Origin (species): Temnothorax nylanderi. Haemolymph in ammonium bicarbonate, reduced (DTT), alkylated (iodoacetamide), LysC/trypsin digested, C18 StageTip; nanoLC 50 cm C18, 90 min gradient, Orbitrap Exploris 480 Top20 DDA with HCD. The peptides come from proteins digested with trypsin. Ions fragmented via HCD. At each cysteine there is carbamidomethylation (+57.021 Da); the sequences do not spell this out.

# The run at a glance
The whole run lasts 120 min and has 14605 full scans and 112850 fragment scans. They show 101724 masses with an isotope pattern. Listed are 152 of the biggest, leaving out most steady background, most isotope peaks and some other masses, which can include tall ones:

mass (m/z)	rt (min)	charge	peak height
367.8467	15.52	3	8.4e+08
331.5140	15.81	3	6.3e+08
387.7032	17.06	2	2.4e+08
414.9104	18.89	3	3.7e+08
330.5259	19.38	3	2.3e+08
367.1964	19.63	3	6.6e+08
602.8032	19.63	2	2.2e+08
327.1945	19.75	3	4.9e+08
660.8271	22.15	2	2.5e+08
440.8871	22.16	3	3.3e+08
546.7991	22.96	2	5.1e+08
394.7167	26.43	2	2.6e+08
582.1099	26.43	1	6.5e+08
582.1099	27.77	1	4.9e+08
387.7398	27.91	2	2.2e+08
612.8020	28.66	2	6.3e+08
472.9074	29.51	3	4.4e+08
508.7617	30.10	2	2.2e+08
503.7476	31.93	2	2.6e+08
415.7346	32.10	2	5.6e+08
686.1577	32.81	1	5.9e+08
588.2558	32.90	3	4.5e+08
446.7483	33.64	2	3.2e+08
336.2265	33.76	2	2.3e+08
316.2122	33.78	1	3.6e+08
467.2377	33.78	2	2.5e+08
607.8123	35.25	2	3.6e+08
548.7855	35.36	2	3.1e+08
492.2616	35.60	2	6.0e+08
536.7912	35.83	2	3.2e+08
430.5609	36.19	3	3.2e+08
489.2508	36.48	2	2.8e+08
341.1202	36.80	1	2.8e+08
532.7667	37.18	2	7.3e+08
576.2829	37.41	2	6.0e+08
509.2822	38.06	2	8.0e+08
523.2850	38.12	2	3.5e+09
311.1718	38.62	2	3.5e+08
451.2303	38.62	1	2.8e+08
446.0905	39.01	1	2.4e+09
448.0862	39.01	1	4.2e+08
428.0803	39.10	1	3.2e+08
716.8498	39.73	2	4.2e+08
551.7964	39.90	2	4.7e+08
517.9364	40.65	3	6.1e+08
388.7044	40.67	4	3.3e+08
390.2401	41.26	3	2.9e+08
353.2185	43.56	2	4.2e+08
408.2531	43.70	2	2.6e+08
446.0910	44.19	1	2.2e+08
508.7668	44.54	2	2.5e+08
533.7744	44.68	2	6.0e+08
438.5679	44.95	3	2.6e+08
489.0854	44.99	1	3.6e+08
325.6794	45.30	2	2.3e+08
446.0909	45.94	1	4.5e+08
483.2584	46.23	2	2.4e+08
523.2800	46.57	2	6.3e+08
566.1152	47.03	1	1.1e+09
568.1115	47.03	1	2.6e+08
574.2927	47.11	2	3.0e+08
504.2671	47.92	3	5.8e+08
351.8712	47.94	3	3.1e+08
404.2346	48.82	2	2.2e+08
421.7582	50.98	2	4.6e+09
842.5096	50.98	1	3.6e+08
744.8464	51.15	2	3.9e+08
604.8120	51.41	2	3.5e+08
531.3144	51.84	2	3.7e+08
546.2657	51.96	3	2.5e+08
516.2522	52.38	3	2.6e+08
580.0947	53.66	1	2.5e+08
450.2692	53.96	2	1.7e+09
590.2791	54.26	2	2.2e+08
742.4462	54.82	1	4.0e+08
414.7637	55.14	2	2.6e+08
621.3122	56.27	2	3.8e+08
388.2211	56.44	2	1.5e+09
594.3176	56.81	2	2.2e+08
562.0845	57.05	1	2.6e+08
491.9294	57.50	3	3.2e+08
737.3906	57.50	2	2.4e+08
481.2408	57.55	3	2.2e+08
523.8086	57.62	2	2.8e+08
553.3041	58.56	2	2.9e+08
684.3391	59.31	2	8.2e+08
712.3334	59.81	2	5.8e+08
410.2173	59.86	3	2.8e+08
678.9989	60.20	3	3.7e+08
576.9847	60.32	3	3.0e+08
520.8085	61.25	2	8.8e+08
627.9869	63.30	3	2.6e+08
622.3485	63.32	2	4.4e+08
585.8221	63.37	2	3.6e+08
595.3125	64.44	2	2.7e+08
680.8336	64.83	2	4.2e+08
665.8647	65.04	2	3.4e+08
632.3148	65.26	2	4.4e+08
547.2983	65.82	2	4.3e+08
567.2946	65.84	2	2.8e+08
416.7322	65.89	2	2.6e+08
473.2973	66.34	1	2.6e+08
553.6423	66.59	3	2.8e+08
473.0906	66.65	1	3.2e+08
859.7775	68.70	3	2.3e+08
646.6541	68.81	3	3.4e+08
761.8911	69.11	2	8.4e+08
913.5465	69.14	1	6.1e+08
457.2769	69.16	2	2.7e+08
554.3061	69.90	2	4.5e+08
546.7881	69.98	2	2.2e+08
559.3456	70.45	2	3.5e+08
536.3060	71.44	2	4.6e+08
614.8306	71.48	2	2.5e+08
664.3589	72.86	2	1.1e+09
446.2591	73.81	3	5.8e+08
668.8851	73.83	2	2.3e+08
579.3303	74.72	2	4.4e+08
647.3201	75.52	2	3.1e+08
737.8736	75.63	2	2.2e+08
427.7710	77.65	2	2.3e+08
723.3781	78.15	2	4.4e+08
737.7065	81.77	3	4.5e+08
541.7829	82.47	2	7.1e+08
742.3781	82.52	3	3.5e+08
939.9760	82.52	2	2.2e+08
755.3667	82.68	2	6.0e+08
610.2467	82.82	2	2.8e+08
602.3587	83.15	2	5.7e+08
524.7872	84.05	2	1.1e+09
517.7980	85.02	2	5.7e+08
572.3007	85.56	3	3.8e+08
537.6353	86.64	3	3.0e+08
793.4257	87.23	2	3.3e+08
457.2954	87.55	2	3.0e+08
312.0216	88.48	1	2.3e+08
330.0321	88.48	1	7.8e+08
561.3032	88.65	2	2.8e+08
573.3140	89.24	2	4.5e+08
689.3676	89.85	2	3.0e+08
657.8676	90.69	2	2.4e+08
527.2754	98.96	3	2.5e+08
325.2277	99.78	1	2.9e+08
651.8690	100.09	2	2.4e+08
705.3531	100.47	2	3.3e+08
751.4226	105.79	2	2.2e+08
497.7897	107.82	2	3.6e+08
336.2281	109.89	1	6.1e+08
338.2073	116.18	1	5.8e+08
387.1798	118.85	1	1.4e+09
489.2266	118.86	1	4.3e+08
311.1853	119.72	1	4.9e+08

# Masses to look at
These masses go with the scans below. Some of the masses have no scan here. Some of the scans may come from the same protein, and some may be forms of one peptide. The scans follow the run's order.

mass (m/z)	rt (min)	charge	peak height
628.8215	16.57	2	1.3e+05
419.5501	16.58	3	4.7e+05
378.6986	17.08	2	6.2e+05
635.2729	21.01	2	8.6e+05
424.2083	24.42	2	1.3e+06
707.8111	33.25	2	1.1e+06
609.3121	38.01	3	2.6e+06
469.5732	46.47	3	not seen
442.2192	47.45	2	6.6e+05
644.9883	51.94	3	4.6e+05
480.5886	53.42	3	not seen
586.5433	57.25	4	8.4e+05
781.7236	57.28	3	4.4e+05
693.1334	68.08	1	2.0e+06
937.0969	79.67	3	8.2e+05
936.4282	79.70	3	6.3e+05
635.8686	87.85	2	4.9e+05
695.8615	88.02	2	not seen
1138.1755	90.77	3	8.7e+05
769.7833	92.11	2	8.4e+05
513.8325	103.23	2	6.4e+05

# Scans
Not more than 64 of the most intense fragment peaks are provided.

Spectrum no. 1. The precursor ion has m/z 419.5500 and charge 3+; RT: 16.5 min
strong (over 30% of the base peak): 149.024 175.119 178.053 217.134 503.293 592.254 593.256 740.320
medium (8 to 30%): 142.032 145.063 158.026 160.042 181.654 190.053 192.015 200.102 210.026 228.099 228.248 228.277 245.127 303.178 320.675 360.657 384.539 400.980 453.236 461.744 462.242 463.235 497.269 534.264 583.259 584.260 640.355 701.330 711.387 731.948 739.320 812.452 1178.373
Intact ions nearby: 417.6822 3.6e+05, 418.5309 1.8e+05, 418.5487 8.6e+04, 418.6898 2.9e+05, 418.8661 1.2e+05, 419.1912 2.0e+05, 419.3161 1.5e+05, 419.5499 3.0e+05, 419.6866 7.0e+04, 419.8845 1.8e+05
Interpreted peaks:
145.063  b2
175.119  y1
228.099  b3-H2O
303.178  y3
320.675  y6++
461.744  y9-H2O++
462.242  y9-NH3++
497.269  y10-H2O++
503.293  y5
640.355  y6
711.387  y7
812.452  y8
Ranked matches:
#1 SGTAQTAHTVAGR (very high)
From: Vinculin (LOC112453559, A0A6J1PL93, Temnothorax curvispinosus)

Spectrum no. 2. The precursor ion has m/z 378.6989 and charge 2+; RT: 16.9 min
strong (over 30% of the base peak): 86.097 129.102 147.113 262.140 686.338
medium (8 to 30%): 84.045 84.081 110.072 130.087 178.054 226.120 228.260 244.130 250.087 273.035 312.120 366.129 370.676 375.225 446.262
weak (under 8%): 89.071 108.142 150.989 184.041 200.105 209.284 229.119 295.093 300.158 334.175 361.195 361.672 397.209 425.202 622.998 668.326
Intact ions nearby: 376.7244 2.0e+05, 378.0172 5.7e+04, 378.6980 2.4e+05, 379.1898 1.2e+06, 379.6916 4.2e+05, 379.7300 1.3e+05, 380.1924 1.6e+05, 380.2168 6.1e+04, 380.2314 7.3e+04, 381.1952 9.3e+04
Interpreted peaks: nothing assigned
Ranked matches: unassigned

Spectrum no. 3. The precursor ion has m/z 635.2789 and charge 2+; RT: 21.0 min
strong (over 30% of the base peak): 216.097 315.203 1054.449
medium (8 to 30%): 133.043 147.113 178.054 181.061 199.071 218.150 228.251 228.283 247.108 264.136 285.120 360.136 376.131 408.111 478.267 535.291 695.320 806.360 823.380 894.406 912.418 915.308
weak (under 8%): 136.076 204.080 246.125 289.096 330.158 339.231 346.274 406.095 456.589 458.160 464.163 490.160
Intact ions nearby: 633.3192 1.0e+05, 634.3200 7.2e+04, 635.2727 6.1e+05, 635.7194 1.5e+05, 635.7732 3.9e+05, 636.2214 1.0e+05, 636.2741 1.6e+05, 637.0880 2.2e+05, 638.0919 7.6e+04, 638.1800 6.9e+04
Interpreted peaks:
133.043  imm C(cam)
136.076  imm Y
147.113  y1
199.071  b2-NH3
216.097  b2
218.150  y2
289.096  int QC
315.203  y3
360.136  int QCA
376.131  b3
478.267  y4
535.291  y5
695.320  y6
806.360  y7-NH3
823.380  y7
894.406  y8
1054.449  y9
Ranked matches:
#1 SQCAQCGYPAK (high)
From: Ribosomal protein L37 (LOC112454839, A0A6J1PR38, Temnothorax curvispinosus)

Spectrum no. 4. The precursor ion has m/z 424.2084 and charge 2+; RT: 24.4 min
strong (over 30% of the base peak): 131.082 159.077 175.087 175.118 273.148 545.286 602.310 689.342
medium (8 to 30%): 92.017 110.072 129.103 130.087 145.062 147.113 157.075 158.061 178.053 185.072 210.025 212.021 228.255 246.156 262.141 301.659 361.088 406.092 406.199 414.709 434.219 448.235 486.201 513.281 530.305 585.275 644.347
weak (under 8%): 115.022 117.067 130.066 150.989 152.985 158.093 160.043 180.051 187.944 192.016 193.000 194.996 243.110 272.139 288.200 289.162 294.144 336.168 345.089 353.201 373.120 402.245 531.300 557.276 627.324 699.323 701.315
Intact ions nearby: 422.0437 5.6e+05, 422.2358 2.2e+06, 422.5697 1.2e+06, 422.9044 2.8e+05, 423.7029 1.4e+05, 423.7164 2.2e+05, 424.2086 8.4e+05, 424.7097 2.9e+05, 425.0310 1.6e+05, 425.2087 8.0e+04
Interpreted peaks:
117.067  int SG-CO
131.082  a2
145.062  int SG
158.093  y1-NH3
159.077  b2
175.118  y1
273.148  y4++
288.200  y2
301.659  y5++
336.168  y6-H2O++
448.235  y3
545.286  y4
602.310  y5
689.342  y6
Ranked matches:
#1 SASGPCLR (very high)
From: Titin (LOC112462977, A0A6J1QSH0, Temnothorax curvispinosus)

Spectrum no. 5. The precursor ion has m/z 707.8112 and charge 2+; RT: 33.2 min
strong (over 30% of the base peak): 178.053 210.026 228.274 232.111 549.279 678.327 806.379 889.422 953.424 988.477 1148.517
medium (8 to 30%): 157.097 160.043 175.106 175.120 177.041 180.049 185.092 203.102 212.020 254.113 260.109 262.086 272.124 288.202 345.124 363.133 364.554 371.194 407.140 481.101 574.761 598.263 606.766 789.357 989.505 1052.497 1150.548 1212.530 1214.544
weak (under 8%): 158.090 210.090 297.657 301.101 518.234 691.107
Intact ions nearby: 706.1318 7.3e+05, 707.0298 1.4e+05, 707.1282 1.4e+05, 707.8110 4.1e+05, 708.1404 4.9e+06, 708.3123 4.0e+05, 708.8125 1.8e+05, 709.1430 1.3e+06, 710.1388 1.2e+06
Interpreted peaks:
158.090  y1-NH3
175.106  a2
175.120  y1
185.092  b2-H2O
203.102  b2
288.202  y2
345.124  b3-H2O
363.133  b3
407.140  int CVM(ox)
518.234  y8-NH3++
549.279  y4
606.766  y9++
678.327  y5
789.357  y6-NH3
806.379  y6
889.422  y7-CH4SO
953.424  y7
1052.497  y8
1148.517  y9-CH4SO
1212.530  y9
Ranked matches:
#1 TTCVM(ox)QECTLR (very high)
From: Titin (LOC112462977, A0A6J1QSH0, Temnothorax curvispinosus)

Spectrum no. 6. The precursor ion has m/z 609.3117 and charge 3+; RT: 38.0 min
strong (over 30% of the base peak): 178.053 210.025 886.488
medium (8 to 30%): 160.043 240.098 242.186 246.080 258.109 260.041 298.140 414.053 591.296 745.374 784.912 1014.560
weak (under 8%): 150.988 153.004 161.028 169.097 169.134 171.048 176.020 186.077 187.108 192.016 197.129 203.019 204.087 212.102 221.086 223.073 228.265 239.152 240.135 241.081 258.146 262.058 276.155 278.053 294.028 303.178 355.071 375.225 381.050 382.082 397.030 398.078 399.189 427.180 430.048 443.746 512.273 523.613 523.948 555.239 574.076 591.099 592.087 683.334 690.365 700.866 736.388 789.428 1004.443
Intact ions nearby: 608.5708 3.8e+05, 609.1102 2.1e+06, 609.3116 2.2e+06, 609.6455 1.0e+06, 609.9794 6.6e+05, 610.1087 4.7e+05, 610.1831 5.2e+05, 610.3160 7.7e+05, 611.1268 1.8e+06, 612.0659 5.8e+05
Interpreted peaks:
240.098  b2-H2O
241.081  b2-NH3
258.109  b2
258.146  y2-H2O
276.155  y2
298.140  int PAE
375.225  y3
427.180  int PAEE
443.746  y8++
512.273  int PVVSE
523.613  y14+++
523.948  y14+++ iso1
555.239  b5
591.296  y5
683.334  int PAEEQK
690.365  y6
700.866  y12++
736.388  y13++
784.912  y14++
789.428  y7
886.488  y8
Ranked matches:
#1 EQPAEEQKPVVSEVEK (very high)
From: Titin (LOC112462977, A0A6J1QSH0, Temnothorax curvispinosus)

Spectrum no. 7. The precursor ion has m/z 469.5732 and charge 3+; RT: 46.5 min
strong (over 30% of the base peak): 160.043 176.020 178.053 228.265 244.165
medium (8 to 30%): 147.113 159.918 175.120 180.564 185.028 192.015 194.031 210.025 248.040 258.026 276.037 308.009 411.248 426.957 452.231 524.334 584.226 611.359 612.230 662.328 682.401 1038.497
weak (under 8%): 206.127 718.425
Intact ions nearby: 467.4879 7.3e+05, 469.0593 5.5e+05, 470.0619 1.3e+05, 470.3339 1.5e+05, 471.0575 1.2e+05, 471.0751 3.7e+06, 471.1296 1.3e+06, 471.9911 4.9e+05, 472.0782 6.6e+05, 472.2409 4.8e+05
Interpreted peaks:
175.120  y1
206.127  y3++
411.248  y3
524.334  y4
611.359  y5
612.230  b5
682.401  y6
Ranked matches:
#1 HTEDELASLHVR (very high)
From: Uncharacterized protein LOC112461532 isoform X1 (LOC112461532, A0A6J1QJG9, Temnothorax curvispinosus)

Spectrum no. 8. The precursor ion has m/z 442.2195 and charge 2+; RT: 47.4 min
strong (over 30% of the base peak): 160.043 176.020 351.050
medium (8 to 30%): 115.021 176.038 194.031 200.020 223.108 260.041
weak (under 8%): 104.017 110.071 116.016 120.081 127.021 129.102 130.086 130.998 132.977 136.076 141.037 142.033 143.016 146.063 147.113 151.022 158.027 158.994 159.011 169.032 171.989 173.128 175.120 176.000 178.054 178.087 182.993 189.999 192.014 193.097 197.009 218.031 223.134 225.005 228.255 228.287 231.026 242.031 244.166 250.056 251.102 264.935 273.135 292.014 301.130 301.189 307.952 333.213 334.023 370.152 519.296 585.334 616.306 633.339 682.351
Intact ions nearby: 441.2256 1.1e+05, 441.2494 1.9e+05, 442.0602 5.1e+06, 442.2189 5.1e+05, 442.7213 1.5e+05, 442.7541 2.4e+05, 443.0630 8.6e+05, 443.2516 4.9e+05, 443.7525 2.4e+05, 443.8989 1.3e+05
Interpreted peaks:
129.102  y1-H2O
130.086  y1-NH3
136.076  imm Y
147.113  y1
223.108  a2
251.102  b2
333.213  y3
519.296  y4
616.306  y5-NH3
633.339  y5
Ranked matches:
#1 SYNWSVK (high)
From: Ribosomal protein L37 (LOC112454839, A0A6J1PR38, Temnothorax curvispinosus)

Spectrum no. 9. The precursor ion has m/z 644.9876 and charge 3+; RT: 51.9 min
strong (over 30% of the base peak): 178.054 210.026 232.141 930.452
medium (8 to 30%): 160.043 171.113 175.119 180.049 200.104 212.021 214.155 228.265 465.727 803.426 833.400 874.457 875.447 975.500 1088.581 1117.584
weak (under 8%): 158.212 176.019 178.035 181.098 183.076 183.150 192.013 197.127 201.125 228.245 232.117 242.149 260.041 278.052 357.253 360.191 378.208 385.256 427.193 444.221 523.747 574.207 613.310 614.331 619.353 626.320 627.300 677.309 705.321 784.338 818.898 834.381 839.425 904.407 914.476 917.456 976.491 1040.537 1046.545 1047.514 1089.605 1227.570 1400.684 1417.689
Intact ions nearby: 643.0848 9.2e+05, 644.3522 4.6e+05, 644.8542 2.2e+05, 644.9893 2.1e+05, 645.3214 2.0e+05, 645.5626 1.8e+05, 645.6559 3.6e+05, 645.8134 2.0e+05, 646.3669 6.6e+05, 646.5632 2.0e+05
Interpreted peaks:
171.113  b2
357.253  y3
465.727  y8++
613.310  b6
677.309  y5
833.400  y7
875.447  b8
917.456  y16++
930.452  y8
1400.684  y12-NH3
1417.689  y12
Ranked matches:
#1 VAGCKPVYQPGVCCPIK (very high)
From: Titin (LOC112462977, A0A6J1QSH0, Temnothorax curvispinosus)

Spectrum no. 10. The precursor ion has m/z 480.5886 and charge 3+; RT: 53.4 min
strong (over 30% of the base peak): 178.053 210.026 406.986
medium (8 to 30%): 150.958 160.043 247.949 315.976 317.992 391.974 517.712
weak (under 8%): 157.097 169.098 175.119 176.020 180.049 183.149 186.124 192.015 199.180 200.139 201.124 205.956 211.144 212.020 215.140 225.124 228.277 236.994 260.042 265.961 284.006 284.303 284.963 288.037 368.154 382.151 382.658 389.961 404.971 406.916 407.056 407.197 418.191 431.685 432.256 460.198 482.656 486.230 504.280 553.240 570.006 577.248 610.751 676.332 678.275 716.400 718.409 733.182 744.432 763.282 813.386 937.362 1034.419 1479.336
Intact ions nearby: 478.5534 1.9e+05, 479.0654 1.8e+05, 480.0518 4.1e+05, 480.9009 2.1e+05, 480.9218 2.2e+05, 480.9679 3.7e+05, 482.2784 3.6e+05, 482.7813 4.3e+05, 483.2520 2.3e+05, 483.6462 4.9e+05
Interpreted peaks:
175.119  y1
215.140  a2
225.124  b2-H2O
407.197  y7++
432.256  y4
486.230  y9++
676.332  y6
813.386  y7
Ranked matches:
#1 ELLLTGHEDGTVR (high)
From: Lethal(2) giant larvae protein homolog 1 isoform X1 (LOC112466222, A0A6J1RB05, Temnothorax curvispinosus)

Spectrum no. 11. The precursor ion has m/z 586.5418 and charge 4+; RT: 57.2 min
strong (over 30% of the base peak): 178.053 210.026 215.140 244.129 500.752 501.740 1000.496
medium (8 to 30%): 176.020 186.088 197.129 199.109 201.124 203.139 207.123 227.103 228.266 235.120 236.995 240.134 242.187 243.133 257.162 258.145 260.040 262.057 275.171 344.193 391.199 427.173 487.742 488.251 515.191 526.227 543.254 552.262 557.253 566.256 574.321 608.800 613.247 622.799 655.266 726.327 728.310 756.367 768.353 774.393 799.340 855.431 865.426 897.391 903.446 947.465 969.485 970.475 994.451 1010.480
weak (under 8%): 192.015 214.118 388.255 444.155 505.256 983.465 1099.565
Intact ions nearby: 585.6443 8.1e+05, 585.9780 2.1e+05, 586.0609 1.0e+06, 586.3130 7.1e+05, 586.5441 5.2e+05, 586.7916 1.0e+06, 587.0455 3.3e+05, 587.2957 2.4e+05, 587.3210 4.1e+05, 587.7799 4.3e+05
Interpreted peaks:
215.140  a2
243.133  b2
257.162  y2-H2O
258.145  y2-NH3
275.171  y2
388.255  y3
488.251  y13+++
500.752  y9++
574.321  y5
613.247  int PEAEGE
622.799  b11++
768.353  b7
774.393  y7
903.446  y8
983.465  y9-NH3
1000.496  y9
1010.480  b9
1099.565  y10
Ranked matches:
#1 LESDSHVIEPHVPEAEGEIQK (very high)
From: Titin (LOC112462977, A0A6J1QSH0, Temnothorax curvispinosus)

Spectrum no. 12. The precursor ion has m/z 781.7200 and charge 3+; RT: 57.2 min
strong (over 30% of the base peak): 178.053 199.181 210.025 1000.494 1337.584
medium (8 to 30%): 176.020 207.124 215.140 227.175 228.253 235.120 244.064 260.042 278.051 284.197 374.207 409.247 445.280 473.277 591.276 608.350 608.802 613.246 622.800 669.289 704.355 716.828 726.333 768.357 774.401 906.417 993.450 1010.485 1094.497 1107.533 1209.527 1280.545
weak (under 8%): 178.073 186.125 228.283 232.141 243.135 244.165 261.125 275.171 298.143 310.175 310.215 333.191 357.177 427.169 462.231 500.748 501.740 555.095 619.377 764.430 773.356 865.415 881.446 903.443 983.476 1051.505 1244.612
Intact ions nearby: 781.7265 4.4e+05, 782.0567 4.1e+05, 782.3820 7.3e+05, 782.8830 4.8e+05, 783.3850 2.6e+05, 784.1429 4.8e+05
Same neutral mass as scan 11, in a different charge state and at about the same time. Shared peaks include that scan's b7, b9, b11++, y2, y7, y8, y9 and y9++.
Interpreted peaks:
215.140  a2
243.135  b2
275.171  y2
298.143  int PEA
500.748  y9++
613.246  int PEAEGE
622.800  b11++
669.289  b6
768.357  b7
774.401  y7
881.446  b8
903.443  y8
983.476  y9-NH3
1000.494  y9
1010.485  b9
1107.533  b10
1244.612  b11
Ranked matches:
#1 LESDSHVIEPHVPEAEGEIQK (very high)
From: Titin (LOC112462977, A0A6J1QSH0, Temnothorax curvispinosus)

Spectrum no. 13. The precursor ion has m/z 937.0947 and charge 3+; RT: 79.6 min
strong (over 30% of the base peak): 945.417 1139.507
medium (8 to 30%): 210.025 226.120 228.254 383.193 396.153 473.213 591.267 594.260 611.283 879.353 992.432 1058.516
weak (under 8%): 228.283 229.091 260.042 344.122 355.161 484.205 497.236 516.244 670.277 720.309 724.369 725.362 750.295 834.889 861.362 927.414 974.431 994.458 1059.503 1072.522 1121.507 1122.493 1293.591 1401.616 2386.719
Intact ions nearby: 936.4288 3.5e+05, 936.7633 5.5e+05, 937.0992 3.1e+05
Interpreted peaks:
226.120  int PQ
344.122  int DNN
355.161  int PQE
383.193  int PGID
396.153  b3
473.213  y8++
484.205  int PQEE
497.236  int PGIDN
591.267  y5
611.283  int PGIDNN
720.309  y6
750.295  b6
834.889  y15++
879.353  b7
927.414  y8-H2O
945.417  y8
974.431  b8-H2O
992.432  b8
1058.516  y9
1121.507  b9-H2O
1122.493  b9-NH3
1139.507  b9
1293.591  b11
1401.616  y12
Ranked matches:
#1 EEHPQEEIFPGIDNNIPQEGEEEK via the M+2 peak (high)
From: Titin (LOC112462977, A0A6J1QSH0, Temnothorax curvispinosus)

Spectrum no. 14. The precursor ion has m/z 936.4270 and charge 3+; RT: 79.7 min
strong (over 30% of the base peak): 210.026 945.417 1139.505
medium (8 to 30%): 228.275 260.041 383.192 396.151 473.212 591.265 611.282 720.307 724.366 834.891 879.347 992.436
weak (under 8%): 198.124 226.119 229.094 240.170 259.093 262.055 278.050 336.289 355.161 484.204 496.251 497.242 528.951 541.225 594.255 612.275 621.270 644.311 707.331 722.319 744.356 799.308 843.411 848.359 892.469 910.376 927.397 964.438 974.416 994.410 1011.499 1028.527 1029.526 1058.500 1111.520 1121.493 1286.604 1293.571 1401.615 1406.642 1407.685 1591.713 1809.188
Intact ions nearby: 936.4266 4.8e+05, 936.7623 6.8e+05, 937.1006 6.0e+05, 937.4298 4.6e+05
Interpreted peaks:
198.124  int PQ-CO
226.119  int PQ
229.094  int NN
259.093  b2
355.161  int PQE
383.192  int PGID
396.151  b3
473.212  y8++
484.204  int PQEE
541.225  int PQEGE
591.265  y5
611.282  int PGIDNN
621.270  b5
720.307  y6
744.356  int PQEEIF
834.891  y15++
848.359  y7
879.347  b7
927.397  y8-H2O
945.417  y8
964.438  a8
974.416  b8-H2O
992.436  b8
1058.500  y9
1121.493  b9-H2O
1139.505  b9
1286.604  y11
1293.571  b11
1401.615  y12
1406.642  b12
Ranked matches:
#1 EEHPQEEIFPGIDNNIPQEGEEEK (very high)
From: Titin (LOC112462977, A0A6J1QSH0, Temnothorax curvispinosus)

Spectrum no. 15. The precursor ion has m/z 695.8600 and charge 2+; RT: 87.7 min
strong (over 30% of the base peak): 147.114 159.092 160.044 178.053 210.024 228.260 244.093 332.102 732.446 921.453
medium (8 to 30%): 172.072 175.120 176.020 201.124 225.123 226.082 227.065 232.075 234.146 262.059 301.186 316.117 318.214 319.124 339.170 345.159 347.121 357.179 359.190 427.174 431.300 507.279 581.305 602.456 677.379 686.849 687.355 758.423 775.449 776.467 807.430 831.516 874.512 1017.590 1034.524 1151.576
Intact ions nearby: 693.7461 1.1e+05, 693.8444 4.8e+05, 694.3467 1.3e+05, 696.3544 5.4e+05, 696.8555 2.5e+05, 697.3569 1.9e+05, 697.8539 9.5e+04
Interpreted peaks:
147.114  y1
226.082  b2-H2O
227.065  b2-NH3
234.146  y2
244.093  b2
316.117  int DEA
339.170  b3-H2O
357.179  b3
507.279  y5
677.379  y7
686.849  prec-H2O++
687.355  prec-NH3++
921.453  y9
Ranked matches:
#1 QDLIDEAVSSVSK (high)
From: Ubiquitin domain-containing protein UBFD1-like (LOC112466561, A0A6J1RC66, Temnothorax curvispinosus)

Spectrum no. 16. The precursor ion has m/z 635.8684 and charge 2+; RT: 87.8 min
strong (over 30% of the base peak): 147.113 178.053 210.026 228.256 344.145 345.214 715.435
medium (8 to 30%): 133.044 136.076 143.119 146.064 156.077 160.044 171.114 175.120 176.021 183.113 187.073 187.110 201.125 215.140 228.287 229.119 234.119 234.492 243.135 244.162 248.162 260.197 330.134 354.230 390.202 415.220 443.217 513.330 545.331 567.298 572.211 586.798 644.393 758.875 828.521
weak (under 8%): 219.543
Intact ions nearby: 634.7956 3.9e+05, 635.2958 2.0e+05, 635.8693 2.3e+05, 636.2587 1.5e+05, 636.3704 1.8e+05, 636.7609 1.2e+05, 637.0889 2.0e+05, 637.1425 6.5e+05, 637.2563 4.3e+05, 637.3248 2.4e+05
Interpreted peaks:
143.119  int AV-CO
147.113  y1
171.114  int AV
187.110  int VS
201.125  a2
229.119  b2
248.162  y2
344.145  b3
345.214  y3
415.220  a4
443.217  b4
545.331  y5
644.393  y6
715.435  y7
828.521  y8
Ranked matches:
#1 LDDVLAVSIPTK (very high)
From: Ubiquitin domain-containing protein UBFD1-like (LOC112466561, A0A6J1RC66, Temnothorax curvispinosus)

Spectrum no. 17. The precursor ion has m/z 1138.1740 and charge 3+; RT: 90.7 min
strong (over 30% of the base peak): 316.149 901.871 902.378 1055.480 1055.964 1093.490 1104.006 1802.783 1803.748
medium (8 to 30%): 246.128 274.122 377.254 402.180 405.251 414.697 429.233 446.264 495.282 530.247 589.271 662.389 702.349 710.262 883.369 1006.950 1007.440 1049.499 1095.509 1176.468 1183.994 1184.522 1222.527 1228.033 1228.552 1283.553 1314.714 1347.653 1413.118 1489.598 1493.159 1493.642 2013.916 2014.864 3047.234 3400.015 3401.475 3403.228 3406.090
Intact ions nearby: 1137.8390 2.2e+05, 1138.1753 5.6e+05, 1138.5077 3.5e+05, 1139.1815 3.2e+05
Interpreted peaks:
316.149  b3
402.180  int CLQ
405.251  int PPPI
429.233  b4
589.271  b5
702.349  b6
883.369  y7
901.871  y15++
902.378  y15++ iso1
1006.950  y17++
1055.480  y18++
1093.490  y9
1095.509  b19++
1104.006  y19++
1183.994  y20++
1222.527  y10
Ranked matches:
#1 SDIICLQQSCPPPIPGCHEEPISGFCCPR via the M+1 peak (high)
From: Titin (LOC112462977, A0A6J1QSH0, Temnothorax curvispinosus)

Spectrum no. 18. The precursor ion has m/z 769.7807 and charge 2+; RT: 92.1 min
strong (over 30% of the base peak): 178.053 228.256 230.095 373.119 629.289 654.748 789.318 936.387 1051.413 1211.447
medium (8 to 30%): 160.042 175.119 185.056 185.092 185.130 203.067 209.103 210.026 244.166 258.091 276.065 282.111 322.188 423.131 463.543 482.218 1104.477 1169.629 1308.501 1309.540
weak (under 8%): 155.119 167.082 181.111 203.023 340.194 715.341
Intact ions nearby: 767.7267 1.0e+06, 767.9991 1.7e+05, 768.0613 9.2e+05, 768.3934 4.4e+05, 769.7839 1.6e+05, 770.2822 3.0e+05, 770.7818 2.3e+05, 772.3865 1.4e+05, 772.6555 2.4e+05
Interpreted peaks:
175.119  y1
203.067  a2
230.095  int PC-CO
258.091  int PC
276.065  int CD
322.188  y2
373.119  int DPC
423.131  int CDF
482.218  y3
629.289  y4
654.748  y9++
789.318  y5
936.387  y6
1051.413  y7
1211.447  y8
1308.501  y9
Ranked matches:
#1 DDPCDFCFCFR (very high)
From: Titin (LOC112462977, A0A6J1QSH0, Temnothorax curvispinosus)

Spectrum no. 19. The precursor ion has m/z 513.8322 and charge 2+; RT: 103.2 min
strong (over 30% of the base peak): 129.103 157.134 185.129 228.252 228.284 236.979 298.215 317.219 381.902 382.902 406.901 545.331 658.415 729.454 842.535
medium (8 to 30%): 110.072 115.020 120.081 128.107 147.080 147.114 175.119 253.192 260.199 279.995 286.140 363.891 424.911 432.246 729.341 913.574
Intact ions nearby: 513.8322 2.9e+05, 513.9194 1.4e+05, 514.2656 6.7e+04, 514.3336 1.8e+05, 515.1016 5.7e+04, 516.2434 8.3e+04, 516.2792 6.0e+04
Interpreted peaks:
129.103  y1-H2O
147.114  y1
157.134  a2
185.129  b2
260.199  y2
286.140  int LDG
298.215  b3
317.219  y3
432.246  y4
545.331  y5
658.415  y6
729.454  y7
842.535  y8
913.574  y9
Ranked matches:
#1 LALAILDGLK (very high)
From: Queuosine 5'-phosphate N-glycosylase/hydrolase (LOC112460285, A0A6J1QHJ2, Temnothorax curvispinosus)

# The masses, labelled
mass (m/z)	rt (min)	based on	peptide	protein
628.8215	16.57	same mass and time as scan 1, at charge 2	SGTAQTAHTVAGR	Vinculin (A0A6J1PL93)
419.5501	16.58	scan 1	SGTAQTAHTVAGR	Vinculin (A0A6J1PL93)
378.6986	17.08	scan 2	unlabelled	-
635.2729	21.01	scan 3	SQCAQCGYPAK	Ribosomal protein L37 (A0A6J1PR38)
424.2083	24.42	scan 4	SASGPCLR	Titin (A0A6J1QSH0)
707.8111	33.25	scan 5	TTCVM(ox)QECTLR	Titin (A0A6J1QSH0)
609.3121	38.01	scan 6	EQPAEEQKPVVSEVEK	Titin (A0A6J1QSH0)
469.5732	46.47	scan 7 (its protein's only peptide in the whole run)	HTEDELASLHVR	Uncharacterized protein LOC112461532 isoform X1 (A0A6J1QJG9) (rests on one peptide)
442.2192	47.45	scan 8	SYNWSVK	Ribosomal protein L37 (A0A6J1PR38)
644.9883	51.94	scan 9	VAGCKPVYQPGVCCPIK	Titin (A0A6J1QSH0)
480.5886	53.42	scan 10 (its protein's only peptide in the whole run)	ELLLTGHEDGTVR	Lethal(2) giant larvae protein homolog 1 isoform X1 (A0A6J1RB05) (rests on one peptide)
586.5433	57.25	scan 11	LESDSHVIEPHVPEAEGEIQK	Titin (A0A6J1QSH0)
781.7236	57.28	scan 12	LESDSHVIEPHVPEAEGEIQK	Titin (A0A6J1QSH0)
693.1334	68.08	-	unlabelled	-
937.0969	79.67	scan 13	EEHPQEEIFPGIDNNIPQEGEEEK via the M+2 peak	Titin (A0A6J1QSH0)
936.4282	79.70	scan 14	EEHPQEEIFPGIDNNIPQEGEEEK	Titin (A0A6J1QSH0)
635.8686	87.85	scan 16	LDDVLAVSIPTK	Ubiquitin domain-containing protein UBFD1-like (A0A6J1RC66)
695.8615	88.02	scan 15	QDLIDEAVSSVSK	Ubiquitin domain-containing protein UBFD1-like (A0A6J1RC66)
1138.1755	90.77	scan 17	SDIICLQQSCPPPIPGCHEEPISGFCCPR via the M+1 peak	Titin (A0A6J1QSH0)
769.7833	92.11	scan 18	DDPCDFCFCFR	Titin (A0A6J1QSH0)
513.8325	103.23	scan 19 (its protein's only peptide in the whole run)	LALAILDGLK	Queuosine 5'-phosphate N-glycosylase/hydrolase (A0A6J1QHJ2) (rests on one peptide)

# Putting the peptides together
- Scans 3 and 8: 2 peptides of Ribosomal protein L37 (LOC112454839, A0A6J1PR38, Temnothorax curvispinosus). These scans cover residues 32-42 and 46-52 of its 91 residues.
- Scans 4, 5, 6, 9, 11, 12, 13, 14, 17 and 18: 8 peptides of Titin (LOC112462977, A0A6J1QSH0, Temnothorax curvispinosus). These scans cover residues 174-201, 339-362, 660-675, 1594-1614, 2778-2817 and 2874-2881 of its 2917 residues.
- Scans 15 and 16: 2 peptides of Ubiquitin domain-containing protein UBFD1-like (LOC112466561, A0A6J1RC66, Temnothorax curvispinosus). These scans cover residues 141-165 of its 271 residues.